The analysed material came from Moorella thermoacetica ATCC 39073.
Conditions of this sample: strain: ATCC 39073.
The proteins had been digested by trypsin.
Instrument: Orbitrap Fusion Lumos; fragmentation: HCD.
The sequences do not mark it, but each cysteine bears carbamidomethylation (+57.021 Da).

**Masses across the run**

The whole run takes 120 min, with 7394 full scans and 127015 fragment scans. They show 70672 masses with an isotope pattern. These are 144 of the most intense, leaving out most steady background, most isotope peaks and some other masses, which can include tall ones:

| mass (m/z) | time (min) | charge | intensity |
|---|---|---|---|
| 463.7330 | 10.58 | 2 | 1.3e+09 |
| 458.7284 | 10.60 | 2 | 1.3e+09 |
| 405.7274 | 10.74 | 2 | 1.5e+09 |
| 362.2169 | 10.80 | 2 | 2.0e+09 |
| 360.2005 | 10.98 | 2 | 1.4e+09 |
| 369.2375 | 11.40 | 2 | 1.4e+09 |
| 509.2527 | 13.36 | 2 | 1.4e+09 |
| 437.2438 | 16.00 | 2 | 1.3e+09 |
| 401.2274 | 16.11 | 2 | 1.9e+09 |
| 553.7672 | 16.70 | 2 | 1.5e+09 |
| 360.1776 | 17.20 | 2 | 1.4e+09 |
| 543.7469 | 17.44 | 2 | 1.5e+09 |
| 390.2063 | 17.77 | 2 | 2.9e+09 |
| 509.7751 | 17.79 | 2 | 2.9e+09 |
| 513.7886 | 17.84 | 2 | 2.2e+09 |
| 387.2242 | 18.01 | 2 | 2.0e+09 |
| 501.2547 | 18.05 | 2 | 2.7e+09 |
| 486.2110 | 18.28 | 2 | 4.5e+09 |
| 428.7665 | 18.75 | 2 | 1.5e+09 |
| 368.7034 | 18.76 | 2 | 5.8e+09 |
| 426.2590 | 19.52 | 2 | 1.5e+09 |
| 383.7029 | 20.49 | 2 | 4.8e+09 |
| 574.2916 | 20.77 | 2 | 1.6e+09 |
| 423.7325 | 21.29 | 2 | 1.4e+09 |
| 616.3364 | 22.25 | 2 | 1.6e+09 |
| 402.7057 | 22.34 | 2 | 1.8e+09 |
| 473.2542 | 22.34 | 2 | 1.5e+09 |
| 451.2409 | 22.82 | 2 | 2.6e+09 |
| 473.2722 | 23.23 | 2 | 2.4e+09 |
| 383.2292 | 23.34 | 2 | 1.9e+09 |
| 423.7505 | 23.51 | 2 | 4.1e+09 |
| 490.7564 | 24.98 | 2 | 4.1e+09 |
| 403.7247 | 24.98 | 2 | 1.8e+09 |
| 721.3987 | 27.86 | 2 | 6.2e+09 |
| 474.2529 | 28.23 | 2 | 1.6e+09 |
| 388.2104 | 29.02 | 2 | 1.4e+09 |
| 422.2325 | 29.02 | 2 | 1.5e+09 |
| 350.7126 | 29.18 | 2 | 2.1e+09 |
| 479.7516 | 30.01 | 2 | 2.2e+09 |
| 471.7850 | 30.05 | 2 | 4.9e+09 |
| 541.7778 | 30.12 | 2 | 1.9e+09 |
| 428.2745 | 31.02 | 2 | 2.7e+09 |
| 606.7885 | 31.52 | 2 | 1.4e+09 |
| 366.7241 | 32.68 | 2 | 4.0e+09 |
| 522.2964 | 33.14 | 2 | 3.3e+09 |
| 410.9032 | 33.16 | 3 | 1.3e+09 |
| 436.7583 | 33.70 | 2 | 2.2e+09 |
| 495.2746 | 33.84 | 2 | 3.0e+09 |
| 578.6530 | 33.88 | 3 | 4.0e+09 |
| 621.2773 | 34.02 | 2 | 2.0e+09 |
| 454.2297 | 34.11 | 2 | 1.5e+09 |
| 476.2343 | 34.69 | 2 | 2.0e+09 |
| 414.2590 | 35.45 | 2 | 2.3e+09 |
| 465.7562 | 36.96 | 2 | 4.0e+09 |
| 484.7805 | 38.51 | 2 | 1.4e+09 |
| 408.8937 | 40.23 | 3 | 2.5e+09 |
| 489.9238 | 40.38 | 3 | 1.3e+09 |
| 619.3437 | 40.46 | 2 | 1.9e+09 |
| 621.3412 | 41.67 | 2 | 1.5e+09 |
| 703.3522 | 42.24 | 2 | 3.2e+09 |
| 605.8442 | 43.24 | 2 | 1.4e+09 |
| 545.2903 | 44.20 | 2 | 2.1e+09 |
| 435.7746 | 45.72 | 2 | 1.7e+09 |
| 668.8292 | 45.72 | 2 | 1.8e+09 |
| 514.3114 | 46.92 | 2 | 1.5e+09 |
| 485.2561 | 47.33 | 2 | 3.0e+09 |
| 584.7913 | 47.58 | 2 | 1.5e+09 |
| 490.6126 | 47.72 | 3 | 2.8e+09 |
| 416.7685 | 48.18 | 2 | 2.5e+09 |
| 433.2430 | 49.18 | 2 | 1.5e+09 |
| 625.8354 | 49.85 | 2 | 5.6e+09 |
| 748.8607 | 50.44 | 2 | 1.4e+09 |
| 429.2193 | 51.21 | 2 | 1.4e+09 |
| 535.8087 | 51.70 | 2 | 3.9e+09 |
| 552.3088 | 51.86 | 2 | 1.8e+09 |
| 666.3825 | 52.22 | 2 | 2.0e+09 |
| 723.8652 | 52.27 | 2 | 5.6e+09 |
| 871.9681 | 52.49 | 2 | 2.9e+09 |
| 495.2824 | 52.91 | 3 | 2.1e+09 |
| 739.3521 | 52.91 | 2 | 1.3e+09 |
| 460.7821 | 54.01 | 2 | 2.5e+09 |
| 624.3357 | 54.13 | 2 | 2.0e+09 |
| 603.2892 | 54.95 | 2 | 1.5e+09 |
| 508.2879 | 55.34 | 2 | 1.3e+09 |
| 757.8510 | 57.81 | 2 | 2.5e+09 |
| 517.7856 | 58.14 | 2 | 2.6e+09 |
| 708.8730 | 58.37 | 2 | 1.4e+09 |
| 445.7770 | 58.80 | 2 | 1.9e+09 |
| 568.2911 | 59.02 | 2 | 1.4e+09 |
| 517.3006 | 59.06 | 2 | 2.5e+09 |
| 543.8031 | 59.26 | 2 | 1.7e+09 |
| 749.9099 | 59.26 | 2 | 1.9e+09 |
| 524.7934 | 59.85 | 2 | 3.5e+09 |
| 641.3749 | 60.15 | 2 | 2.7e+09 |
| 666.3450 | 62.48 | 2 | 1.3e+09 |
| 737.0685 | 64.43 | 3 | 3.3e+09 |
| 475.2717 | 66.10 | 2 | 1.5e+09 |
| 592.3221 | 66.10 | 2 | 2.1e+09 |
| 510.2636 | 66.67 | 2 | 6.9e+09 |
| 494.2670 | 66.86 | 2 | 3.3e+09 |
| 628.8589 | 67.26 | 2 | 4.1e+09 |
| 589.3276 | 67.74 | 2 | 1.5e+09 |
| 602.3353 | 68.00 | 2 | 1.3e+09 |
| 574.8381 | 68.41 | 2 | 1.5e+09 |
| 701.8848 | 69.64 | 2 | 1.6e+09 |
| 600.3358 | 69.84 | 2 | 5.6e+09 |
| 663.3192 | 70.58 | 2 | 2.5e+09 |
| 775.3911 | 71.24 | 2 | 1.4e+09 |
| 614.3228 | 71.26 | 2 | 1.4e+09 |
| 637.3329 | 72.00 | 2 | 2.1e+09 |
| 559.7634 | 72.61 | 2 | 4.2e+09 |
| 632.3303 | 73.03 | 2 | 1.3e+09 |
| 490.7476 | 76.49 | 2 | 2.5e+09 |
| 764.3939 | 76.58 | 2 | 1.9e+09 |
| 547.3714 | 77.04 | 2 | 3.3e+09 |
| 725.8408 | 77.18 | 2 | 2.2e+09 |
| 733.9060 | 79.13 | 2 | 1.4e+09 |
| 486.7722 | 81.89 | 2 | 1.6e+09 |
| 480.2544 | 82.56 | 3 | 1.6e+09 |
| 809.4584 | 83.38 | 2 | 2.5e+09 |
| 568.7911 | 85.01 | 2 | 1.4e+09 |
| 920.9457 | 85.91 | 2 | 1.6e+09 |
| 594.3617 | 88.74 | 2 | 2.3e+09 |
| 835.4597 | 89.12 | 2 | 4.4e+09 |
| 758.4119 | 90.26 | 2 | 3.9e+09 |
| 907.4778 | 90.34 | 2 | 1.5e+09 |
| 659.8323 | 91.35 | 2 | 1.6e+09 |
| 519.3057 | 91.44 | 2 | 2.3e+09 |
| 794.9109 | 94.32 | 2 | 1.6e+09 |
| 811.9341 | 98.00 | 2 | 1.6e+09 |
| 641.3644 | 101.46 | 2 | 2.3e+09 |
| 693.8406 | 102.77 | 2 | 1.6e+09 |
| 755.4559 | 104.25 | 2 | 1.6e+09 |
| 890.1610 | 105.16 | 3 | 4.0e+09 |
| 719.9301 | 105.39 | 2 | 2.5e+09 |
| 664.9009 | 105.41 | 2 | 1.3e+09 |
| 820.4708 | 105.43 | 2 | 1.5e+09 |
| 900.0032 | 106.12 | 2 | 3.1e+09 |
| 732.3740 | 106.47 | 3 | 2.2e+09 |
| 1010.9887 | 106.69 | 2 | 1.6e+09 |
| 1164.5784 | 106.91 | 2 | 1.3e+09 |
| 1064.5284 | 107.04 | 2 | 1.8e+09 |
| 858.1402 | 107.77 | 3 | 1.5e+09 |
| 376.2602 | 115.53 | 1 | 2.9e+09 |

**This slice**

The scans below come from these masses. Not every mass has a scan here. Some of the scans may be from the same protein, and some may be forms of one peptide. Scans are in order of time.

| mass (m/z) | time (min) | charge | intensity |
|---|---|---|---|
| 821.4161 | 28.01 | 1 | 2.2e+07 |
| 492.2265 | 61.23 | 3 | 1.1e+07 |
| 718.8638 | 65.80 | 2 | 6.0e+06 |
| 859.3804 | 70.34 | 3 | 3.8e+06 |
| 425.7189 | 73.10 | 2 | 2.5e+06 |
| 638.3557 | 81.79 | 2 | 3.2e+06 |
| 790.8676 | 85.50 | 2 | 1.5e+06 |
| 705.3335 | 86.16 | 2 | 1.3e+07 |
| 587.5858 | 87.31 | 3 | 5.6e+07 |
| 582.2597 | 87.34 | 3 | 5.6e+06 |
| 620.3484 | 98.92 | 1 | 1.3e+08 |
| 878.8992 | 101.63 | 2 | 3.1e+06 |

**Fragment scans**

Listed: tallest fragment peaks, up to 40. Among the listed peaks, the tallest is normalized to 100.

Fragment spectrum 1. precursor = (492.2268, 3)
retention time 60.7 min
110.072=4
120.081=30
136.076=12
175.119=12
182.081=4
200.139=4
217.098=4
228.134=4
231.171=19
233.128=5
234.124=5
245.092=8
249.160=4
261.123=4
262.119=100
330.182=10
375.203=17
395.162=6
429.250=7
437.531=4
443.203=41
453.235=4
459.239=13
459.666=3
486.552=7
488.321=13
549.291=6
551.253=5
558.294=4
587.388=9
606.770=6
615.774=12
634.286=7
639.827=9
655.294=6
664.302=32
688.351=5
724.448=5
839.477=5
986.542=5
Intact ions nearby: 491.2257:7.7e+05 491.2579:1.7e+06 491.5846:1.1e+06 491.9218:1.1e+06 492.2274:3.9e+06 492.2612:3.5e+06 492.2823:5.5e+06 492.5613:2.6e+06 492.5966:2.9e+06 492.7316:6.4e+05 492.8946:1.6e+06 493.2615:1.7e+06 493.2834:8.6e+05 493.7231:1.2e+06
Proposed sequence: FPEQYNEQLLR + a calcium ion in place of two protons (+37.947 Da) (site open)
ID confidence: 0.40
Competing matches: another sequence or form 0.60
Protein: Global transcriptional regulator CodY (codY, Q2RJP4), if the peptide is right
Marked peaks:
110.072=4 ?
120.081=30 imm(F)
136.076=12 imm(Y)
175.119=12 y(1)+
182.081=4 ?
200.139=4 ?
217.098=4 ?
228.134=4 ?
231.171=19 ?
233.128=5 ?
234.124=5 ?
245.092=8 ?
249.160=4 ?
261.123=4 ?
262.119=100 ?
330.182=10 ?
375.203=17 ?
395.162=6 ?
429.250=7 ?
437.531=4 ?
443.203=41 y(10)+++
453.235=4 ?
459.239=13 ?
459.666=3 ?
486.552=7 precursor-NH3+++
488.321=13 ?
549.291=6 ?
551.253=5 y(8)++
558.294=4 ?
587.388=9 ?
606.770=6 y(9)-H2O++
615.774=12 y(9)++
634.286=7 ?
639.827=9 ?
655.294=6 y(10)-H2O++
664.302=32 y(10)++
688.351=5 ?
724.448=5 ?
839.477=5 ?
986.542=5 ?

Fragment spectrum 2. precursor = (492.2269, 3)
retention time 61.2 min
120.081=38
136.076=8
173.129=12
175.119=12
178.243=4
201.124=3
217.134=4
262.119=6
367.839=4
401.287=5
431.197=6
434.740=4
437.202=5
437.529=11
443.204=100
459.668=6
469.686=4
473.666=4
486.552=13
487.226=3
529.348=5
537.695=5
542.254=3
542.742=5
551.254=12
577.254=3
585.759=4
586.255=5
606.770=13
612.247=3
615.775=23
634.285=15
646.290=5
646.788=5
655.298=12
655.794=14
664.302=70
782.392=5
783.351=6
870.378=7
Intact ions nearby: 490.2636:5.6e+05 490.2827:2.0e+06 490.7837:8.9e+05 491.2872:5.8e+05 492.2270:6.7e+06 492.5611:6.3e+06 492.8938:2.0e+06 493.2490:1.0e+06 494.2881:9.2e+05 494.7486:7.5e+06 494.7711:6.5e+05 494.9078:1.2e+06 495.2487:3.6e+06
Proposed sequence: FPEQYNEQLLR, carrying a calcium ion in place of two protons (+37.947 Da) at an undetermined site
ID confidence: 0.90
Protein: Global transcriptional regulator CodY (codY, Q2RJP4)
Marked peaks:
120.081=38 imm(F)
136.076=8 imm(Y)
173.129=12 ?
175.119=12 y(1)+
178.243=4 ?
201.124=3 ?
217.134=4 a(2)+
262.119=6 ?
367.839=4 y(8)+++
401.287=5 y(3)+
431.197=6 ?
434.740=4 ?
437.202=5 ?
437.529=11 ?
443.204=100 y(10)+++
459.668=6 ?
469.686=4 ?
473.666=4 ?
486.552=13 precursor-NH3+++
487.226=3 y(7)++
529.348=5 y(4)+
537.695=5 ?
542.254=3 y(8)-H2O++
542.742=5 y(8)-NH3++
551.254=12 y(8)++
577.254=3 ?
585.759=4 ?
586.255=5 ?
606.770=13 y(9)-H2O++
612.247=3 ?
615.775=23 y(9)++
634.285=15 ?
646.290=5 ?
646.788=5 ?
655.298=12 y(10)-H2O++
655.794=14 y(10)-NH3++
664.302=70 y(10)++
782.392=5 ?
783.351=6 ?
870.378=7 ?

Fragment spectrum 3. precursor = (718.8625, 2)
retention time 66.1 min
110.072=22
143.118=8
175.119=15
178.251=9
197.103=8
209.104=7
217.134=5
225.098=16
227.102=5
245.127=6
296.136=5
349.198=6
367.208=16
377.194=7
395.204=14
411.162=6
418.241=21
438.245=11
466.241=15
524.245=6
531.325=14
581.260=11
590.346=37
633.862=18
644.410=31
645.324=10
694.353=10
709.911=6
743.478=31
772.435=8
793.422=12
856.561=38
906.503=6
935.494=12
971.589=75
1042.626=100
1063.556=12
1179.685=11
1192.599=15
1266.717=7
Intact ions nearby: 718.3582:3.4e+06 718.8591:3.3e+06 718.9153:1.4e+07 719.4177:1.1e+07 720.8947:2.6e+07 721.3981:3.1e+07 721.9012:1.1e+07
Proposed sequence: FPEQYNEQLLR
ID confidence: 0.90
Protein: Global transcriptional regulator CodY (codY, Q2RJP4)
Marked peaks:
110.072=22 ?
143.118=8 ?
175.119=15 y(1)+
178.251=9 ?
197.103=8 ?
209.104=7 ?
217.134=5 a(2)+
225.098=16 ?
227.102=5 ?
245.127=6 b(2)+
296.136=5 ?
349.198=6 ?
367.208=16 ?
377.194=7 ?
395.204=14 ?
411.162=6 ?
418.241=21 ?
438.245=11 ?
466.241=15 ?
524.245=6 ?
531.325=14 ?
581.260=11 ?
590.346=37 ?
633.862=18 ?
644.410=31 ?
645.324=10 y(10)++
694.353=10 ?
709.911=6 ?
743.478=31 ?
772.435=8 y(6)+
793.422=12 ?
856.561=38 ?
906.503=6 ?
935.494=12 y(7)+
971.589=75 ?
1042.626=100 ?
1063.556=12 y(8)+
1179.685=11 ?
1192.599=15 y(9)+
1266.717=7 ?

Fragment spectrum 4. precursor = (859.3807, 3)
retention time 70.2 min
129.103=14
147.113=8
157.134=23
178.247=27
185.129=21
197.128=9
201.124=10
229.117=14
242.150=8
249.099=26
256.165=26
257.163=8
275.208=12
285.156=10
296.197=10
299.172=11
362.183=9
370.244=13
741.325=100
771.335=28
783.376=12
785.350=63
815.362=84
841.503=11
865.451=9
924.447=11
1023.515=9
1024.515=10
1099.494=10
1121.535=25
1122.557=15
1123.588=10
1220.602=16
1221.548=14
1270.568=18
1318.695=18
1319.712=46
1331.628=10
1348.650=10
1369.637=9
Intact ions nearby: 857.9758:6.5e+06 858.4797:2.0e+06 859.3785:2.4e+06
Proposed sequence: IDETQANFCQVGNGCVFDMDKK
ID confidence: 0.90
Protein: Global transcriptional regulator CodY (codY, Q2RJP4)
Marked peaks:
129.103=14 y(1)-H2O+
147.113=8 y(1)+
157.134=23 ?
178.247=27 ?
185.129=21 ?
197.128=9 ?
201.124=10 a(2)+
229.117=14 b(2)+
242.150=8 ?
249.099=26 ?
256.165=26 ?
257.163=8 ?
275.208=12 y(2)+
285.156=10 ?
296.197=10 ?
299.172=11 ?
362.183=9 ?
370.244=13 ?
741.325=100 ?
771.335=28 ?
783.376=12 y(6)+
785.350=63 ?
815.362=84 ?
841.503=11 ?
865.451=9 ?
924.447=11 ?
1023.515=9 ?
1024.515=10 ?
1099.494=10 y(9)+
1121.535=25 ?
1122.557=15 ?
1123.588=10 ?
1220.602=16 ?
1221.548=14 ?
1270.568=18 y(11)+
1318.695=18 ?
1319.712=46 ?
1331.628=10 ?
1348.650=10 ?
1369.637=9 y(12)+

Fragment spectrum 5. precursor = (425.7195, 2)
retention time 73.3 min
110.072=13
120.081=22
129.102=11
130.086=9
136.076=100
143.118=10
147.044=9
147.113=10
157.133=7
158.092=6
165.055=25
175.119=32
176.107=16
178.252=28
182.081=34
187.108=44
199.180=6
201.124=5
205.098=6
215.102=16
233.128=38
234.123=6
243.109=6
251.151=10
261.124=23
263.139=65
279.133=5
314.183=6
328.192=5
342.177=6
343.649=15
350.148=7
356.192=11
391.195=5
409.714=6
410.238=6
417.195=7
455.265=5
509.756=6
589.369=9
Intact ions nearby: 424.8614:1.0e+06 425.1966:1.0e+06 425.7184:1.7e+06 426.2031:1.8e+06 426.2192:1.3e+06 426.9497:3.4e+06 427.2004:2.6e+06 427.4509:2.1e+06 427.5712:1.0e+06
Proposed sequence: unidentified

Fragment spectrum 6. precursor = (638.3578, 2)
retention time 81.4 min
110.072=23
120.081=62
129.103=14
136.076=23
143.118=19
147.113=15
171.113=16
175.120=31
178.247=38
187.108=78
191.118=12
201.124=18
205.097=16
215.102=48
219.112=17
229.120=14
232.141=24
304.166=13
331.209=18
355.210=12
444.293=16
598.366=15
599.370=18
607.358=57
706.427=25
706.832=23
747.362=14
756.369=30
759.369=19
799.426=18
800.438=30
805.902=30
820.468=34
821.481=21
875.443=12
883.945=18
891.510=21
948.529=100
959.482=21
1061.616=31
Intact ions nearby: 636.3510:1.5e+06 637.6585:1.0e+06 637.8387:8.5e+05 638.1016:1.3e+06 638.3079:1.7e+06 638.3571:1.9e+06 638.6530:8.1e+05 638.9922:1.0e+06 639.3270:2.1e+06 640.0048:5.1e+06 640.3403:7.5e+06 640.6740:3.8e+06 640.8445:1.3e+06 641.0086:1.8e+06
Proposed sequence: DVLGANVYIVGR
ID confidence: 0.99
Protein: Global transcriptional regulator CodY (codY, Q2RJP4)
Marked peaks:
110.072=23 ?
120.081=62 ?
129.103=14 ?
136.076=23 imm(Y)
143.118=19 internal LG-CO
147.113=15 ?
171.113=16 internal LG
175.120=31 y(1)+
178.247=38 ?
187.108=78 a(2)+
191.118=12 ?
201.124=18 ?
205.097=16 ?
215.102=48 b(2)+
219.112=17 ?
229.120=14 ?
232.141=24 y(2)+
304.166=13 ?
331.209=18 y(3)+
355.210=12 ?
444.293=16 y(4)+
598.366=15 ?
599.370=18 ?
607.358=57 y(5)+
706.427=25 y(6)+
706.832=23 ?
747.362=14 ?
756.369=30 ?
759.369=19 ?
799.426=18 ?
800.438=30 ?
805.902=30 ?
820.468=34 y(7)+
821.481=21 ?
875.443=12 ?
883.945=18 ?
891.510=21 y(8)+
948.529=100 y(9)+
959.482=21 ?
1061.616=31 y(10)+

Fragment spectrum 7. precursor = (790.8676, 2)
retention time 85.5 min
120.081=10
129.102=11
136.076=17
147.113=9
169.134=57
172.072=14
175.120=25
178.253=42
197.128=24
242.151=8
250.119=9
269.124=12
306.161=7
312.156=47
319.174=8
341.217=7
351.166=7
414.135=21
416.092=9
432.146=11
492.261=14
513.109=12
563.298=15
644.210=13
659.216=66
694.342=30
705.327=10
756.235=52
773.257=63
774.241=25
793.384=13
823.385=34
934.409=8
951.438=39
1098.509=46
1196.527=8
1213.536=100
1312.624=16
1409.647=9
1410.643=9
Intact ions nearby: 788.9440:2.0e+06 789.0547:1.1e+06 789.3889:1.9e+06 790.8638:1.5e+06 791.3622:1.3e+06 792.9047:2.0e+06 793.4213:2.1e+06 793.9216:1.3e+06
Proposed sequence: GNPVDFQEMASVMR
ID confidence: 0.99
Protein: Global transcriptional regulator CodY (codY, Q2RJP4)
Marked peaks:
120.081=10 imm(F)
129.102=11 ?
136.076=17 ?
147.113=9 ?
169.134=57 internal PV-CO
172.072=14 b(2)+
175.120=25 y(1)+
178.253=42 ?
197.128=24 internal PV
242.151=8 ?
250.119=9 ?
269.124=12 b(3)+
306.161=7 y(2)+
312.156=47 internal PVD
319.174=8 ?
341.217=7 ?
351.166=7 b(4)-NH3+
414.135=21 ?
416.092=9 ?
432.146=11 ?
492.261=14 y(4)+
513.109=12 ?
563.298=15 y(5)+
644.210=13 ?
659.216=66 ?
694.342=30 y(6)+
705.327=10 y(12)++
756.235=52 ?
773.257=63 ?
774.241=25 ?
793.384=13 ?
823.385=34 y(7)+
934.409=8 y(8)-NH3+
951.438=39 y(8)+
1098.509=46 y(9)+
1196.527=8 y(10)-NH3+
1213.536=100 y(10)+
1312.624=16 y(11)+
1409.647=9 y(12)+
1410.643=9 y(12)+ M+1

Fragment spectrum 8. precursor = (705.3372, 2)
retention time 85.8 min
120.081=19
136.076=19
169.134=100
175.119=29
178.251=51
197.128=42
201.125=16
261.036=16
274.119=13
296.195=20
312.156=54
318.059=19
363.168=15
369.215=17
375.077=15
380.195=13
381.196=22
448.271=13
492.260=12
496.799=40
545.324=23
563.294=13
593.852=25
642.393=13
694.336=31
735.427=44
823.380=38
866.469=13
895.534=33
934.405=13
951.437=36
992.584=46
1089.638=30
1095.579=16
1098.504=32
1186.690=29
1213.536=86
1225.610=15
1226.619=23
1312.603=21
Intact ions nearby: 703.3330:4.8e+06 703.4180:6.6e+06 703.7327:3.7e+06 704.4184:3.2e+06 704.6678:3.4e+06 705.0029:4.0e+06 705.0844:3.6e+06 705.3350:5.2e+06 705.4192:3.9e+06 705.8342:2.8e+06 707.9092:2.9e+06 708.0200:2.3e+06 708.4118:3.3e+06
Compared with scan 7, the neutral mass is about 171.06 Da lighter. Recurring here: scan 7's y(4)+, y(5)+, y(6)+, y(7)+, y(8)+, y(9)+, y(10)+ and y(11)+.
Proposed sequence: PVDFQEMASVMR
ID confidence: 0.90
Protein: Global transcriptional regulator CodY (codY, Q2RJP4)
Marked peaks:
120.081=19 imm(F)
136.076=19 ?
169.134=100 a(2)+
175.119=29 y(1)+
178.251=51 ?
197.128=42 b(2)+
201.125=16 ?
261.036=16 ?
274.119=13 ?
296.195=20 ?
312.156=54 b(3)+
318.059=19 ?
363.168=15 ?
369.215=17 ?
375.077=15 ?
380.195=13 ?
381.196=22 ?
448.271=13 ?
492.260=12 y(4)+
496.799=40 ?
545.324=23 ?
563.294=13 y(5)+
593.852=25 ?
642.393=13 ?
694.336=31 y(6)+
735.427=44 ?
823.380=38 y(7)+
866.469=13 ?
895.534=33 ?
934.405=13 y(8)-NH3+
951.437=36 y(8)+
992.584=46 ?
1089.638=30 ?
1095.579=16 ?
1098.504=32 y(9)+
1186.690=29 ?
1213.536=86 y(10)+
1225.610=15 ?
1226.619=23 ?
1312.603=21 y(11)+

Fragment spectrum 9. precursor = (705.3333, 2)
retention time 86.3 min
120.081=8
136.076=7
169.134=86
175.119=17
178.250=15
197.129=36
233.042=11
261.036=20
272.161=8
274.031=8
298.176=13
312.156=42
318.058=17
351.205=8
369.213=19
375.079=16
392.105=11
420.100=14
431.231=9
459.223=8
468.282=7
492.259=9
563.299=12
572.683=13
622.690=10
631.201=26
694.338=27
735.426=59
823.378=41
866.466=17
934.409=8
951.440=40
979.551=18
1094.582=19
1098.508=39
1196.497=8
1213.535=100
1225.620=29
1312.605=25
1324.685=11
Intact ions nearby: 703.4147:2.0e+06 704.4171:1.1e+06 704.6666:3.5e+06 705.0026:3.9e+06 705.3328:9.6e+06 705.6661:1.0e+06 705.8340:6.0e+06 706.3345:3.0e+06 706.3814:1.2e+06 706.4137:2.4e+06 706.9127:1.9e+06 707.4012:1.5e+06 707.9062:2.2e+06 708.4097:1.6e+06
Same precursor as scan 8. Shared peaks include that scan's y(4)+, y(5)+, y(6)+, y(7)+, y(8)+, y(9)+, y(10)+ and y(11)+.
Proposed sequence: PVDFQEMASVMR
ID confidence: 0.99
Protein: Global transcriptional regulator CodY (codY, Q2RJP4)
Marked peaks:
120.081=8 imm(F)
136.076=7 ?
169.134=86 a(2)+
175.119=17 y(1)+
178.250=15 ?
197.129=36 b(2)+
233.042=11 ?
261.036=20 ?
272.161=8 ?
274.031=8 ?
298.176=13 ?
312.156=42 b(3)+
318.058=17 ?
351.205=8 ?
369.213=19 ?
375.079=16 ?
392.105=11 ?
420.100=14 ?
431.231=9 a(4)+
459.223=8 b(4)+
468.282=7 ?
492.259=9 y(4)+
563.299=12 y(5)+
572.683=13 ?
622.690=10 ?
631.201=26 ?
694.338=27 y(6)+
735.426=59 ?
823.378=41 y(7)+
866.466=17 ?
934.409=8 y(8)-NH3+
951.440=40 y(8)+
979.551=18 ?
1094.582=19 ?
1098.508=39 y(9)+
1196.497=8 ?
1213.535=100 y(10)+
1225.620=29 ?
1312.605=25 y(11)+
1324.685=11 ?

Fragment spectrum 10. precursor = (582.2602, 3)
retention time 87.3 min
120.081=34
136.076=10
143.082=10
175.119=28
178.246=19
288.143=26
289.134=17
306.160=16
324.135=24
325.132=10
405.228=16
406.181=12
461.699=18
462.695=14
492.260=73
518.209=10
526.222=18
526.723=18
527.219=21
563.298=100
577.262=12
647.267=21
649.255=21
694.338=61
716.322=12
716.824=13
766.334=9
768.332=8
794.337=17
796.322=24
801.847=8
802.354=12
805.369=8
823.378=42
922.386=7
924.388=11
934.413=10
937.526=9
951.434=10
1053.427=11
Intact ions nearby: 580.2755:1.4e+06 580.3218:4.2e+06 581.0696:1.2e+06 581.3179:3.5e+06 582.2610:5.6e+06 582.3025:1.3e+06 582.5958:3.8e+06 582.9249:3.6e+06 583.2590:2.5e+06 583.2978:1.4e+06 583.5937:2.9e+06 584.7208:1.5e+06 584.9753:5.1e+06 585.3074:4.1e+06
Against scan 7, this peptide measures about 164.04 Da heavier. Shared peaks include that scan's y(1)+, y(2)+, y(4)+, y(5)+, y(6)+, y(7)+ and y(8)+.
Proposed sequence: AAGNPVDFQEMASVMR and a sodium ion in place of a proton (+21.982 Da), position not fixed by the fragments
ID confidence: 0.90
Protein: Global transcriptional regulator CodY (codY, Q2RJP4)
Marked peaks:
120.081=34 imm(F)
136.076=10 ?
143.082=10 b(2)+
175.119=28 y(1)+
178.246=19 ?
288.143=26 ?
289.134=17 y(2)-NH3+
306.160=16 y(2)+
324.135=24 ?
325.132=10 ?
405.228=16 y(3)+
406.181=12 ?
461.699=18 ?
462.695=14 ?
492.260=73 y(4)+
518.209=10 ?
526.222=18 ?
526.723=18 ?
527.219=21 ?
563.298=100 y(5)+
577.262=12 ?
647.267=21 b(7)+
649.255=21 ?
694.338=61 y(6)+
716.322=12 y(12)++
716.824=13 y(12)++ M+1
766.334=9 ?
768.332=8 ?
794.337=17 b(8)+
796.322=24 ?
801.847=8 y(14)++
802.354=12 y(14)++ M+1
805.369=8 y(7)-H2O+
823.378=42 y(7)+
922.386=7 ?
924.388=11 ?
934.413=10 y(8)-NH3+
937.526=9 ?
951.434=10 y(8)+
1053.427=11 ?

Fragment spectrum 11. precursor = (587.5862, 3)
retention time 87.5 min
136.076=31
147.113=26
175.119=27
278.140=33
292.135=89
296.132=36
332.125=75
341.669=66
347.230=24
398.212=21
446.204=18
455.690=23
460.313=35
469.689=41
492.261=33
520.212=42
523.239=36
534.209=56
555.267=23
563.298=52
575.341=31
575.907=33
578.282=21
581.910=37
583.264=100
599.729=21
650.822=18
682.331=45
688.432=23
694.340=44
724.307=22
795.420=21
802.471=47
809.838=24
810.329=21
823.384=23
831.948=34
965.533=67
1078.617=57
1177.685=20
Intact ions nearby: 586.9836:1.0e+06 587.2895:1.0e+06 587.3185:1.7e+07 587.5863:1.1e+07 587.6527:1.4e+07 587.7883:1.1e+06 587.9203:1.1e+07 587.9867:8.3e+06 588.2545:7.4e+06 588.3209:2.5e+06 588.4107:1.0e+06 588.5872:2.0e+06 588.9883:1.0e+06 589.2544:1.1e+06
Proposed sequence: AAGNPVDFQEMASVMR and a calcium ion in place of two protons (+37.947 Da), position not fixed by the fragments
ID confidence: 0.40
Competing matches: another sequence or form 0.60
Protein: Global transcriptional regulator CodY (codY, Q2RJP4), if the peptide is right
Marked peaks:
136.076=31 ?
147.113=26 ?
175.119=27 y(1)+
278.140=33 ?
292.135=89 ?
296.132=36 ?
332.125=75 ?
341.669=66 ?
347.230=24 ?
398.212=21 ?
446.204=18 ?
455.690=23 ?
460.313=35 ?
469.689=41 ?
492.261=33 y(4)+
520.212=42 ?
523.239=36 ?
534.209=56 ?
555.267=23 ?
563.298=52 y(5)+
575.341=31 ?
575.907=33 ?
578.282=21 ?
581.910=37 precursor-NH3+++
583.264=100 ?
599.729=21 ?
650.822=18 ?
682.331=45 ?
688.432=23 ?
694.340=44 y(6)+
724.307=22 y(12)++
795.420=21 ?
802.471=47 ?
809.838=24 y(14)++
810.329=21 ?
823.384=23 y(7)+
831.948=34 ?
965.533=67 ?
1078.617=57 ?
1177.685=20 ?

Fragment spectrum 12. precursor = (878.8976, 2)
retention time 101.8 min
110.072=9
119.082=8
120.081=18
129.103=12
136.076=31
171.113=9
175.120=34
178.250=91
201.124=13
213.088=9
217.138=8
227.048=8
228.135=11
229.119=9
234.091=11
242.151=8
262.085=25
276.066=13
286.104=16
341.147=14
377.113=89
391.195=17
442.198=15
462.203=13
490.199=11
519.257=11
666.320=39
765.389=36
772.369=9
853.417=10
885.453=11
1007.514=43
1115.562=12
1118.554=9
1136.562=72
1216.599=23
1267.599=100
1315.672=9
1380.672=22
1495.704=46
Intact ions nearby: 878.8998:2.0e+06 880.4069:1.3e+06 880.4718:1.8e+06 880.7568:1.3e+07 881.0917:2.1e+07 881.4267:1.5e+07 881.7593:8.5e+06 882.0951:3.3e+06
Proposed sequence: TCDIMEEIVFQSER
ID confidence: 0.99
Protein: Global transcriptional regulator CodY (codY, Q2RJP4)
Marked peaks:
110.072=9 ?
119.082=8 ?
120.081=18 imm(F)
129.103=12 ?
136.076=31 ?
171.113=9 ?
175.120=34 y(1)+
178.250=91 ?
201.124=13 internal DI-CO
213.088=9 ?
217.138=8 ?
227.048=8 ?
228.135=11 ?
229.119=9 internal DI
234.091=11 a(2)+
242.151=8 ?
262.085=25 b(2)+
276.066=13 internal CD
286.104=16 ?
341.147=14 ?
377.113=89 b(3)+
391.195=17 y(3)+
442.198=15 ?
462.203=13 a(4)+
490.199=11 b(4)+
519.257=11 y(4)+
666.320=39 y(5)+
765.389=36 y(6)+
772.369=9 ?
853.417=10 ?
885.453=11 ?
1007.514=43 y(8)+
1115.562=12 ?
1118.554=9 y(9)-H2O+
1136.562=72 y(9)+
1216.599=23 ?
1267.599=100 y(10)+
1315.672=9 ?
1380.672=22 y(11)+
1495.704=46 y(12)+

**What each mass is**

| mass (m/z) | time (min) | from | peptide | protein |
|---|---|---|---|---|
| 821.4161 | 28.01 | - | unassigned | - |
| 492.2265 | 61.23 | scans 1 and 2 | FPEQYNEQLLR and a calcium ion in place of two protons (+37.947 Da), position not fixed by the fragments | codY |
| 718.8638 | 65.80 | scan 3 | FPEQYNEQLLR | codY |
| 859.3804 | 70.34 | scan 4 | IDETQANFCQVGNGCVFDMDKK | codY |
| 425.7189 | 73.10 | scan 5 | unassigned | - |
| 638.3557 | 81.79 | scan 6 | DVLGANVYIVGR | codY |
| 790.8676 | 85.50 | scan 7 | GNPVDFQEMASVMR | codY |
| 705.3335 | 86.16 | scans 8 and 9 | PVDFQEMASVMR | codY |
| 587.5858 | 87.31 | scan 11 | AAGNPVDFQEMASVMR + a calcium ion in place of two protons (+37.947 Da) (site open) (only a guess) | codY, if the peptide is right |
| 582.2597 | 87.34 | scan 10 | AAGNPVDFQEMASVMR plus a sodium ion in place of a proton (+21.982 Da), site not determined | codY |
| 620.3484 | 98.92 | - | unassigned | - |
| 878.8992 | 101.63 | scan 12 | TCDIMEEIVFQSER | codY |

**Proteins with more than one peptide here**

- Scans 2, 3, 4, 6, 7, 8, 9, 10 and 12: 7 peptides of Global transcriptional regulator CodY (codY, Q2RJP4). These scans cover residues 20-47 and 61-107 of its 262 residues. Scans 1 and 11 may belong here too.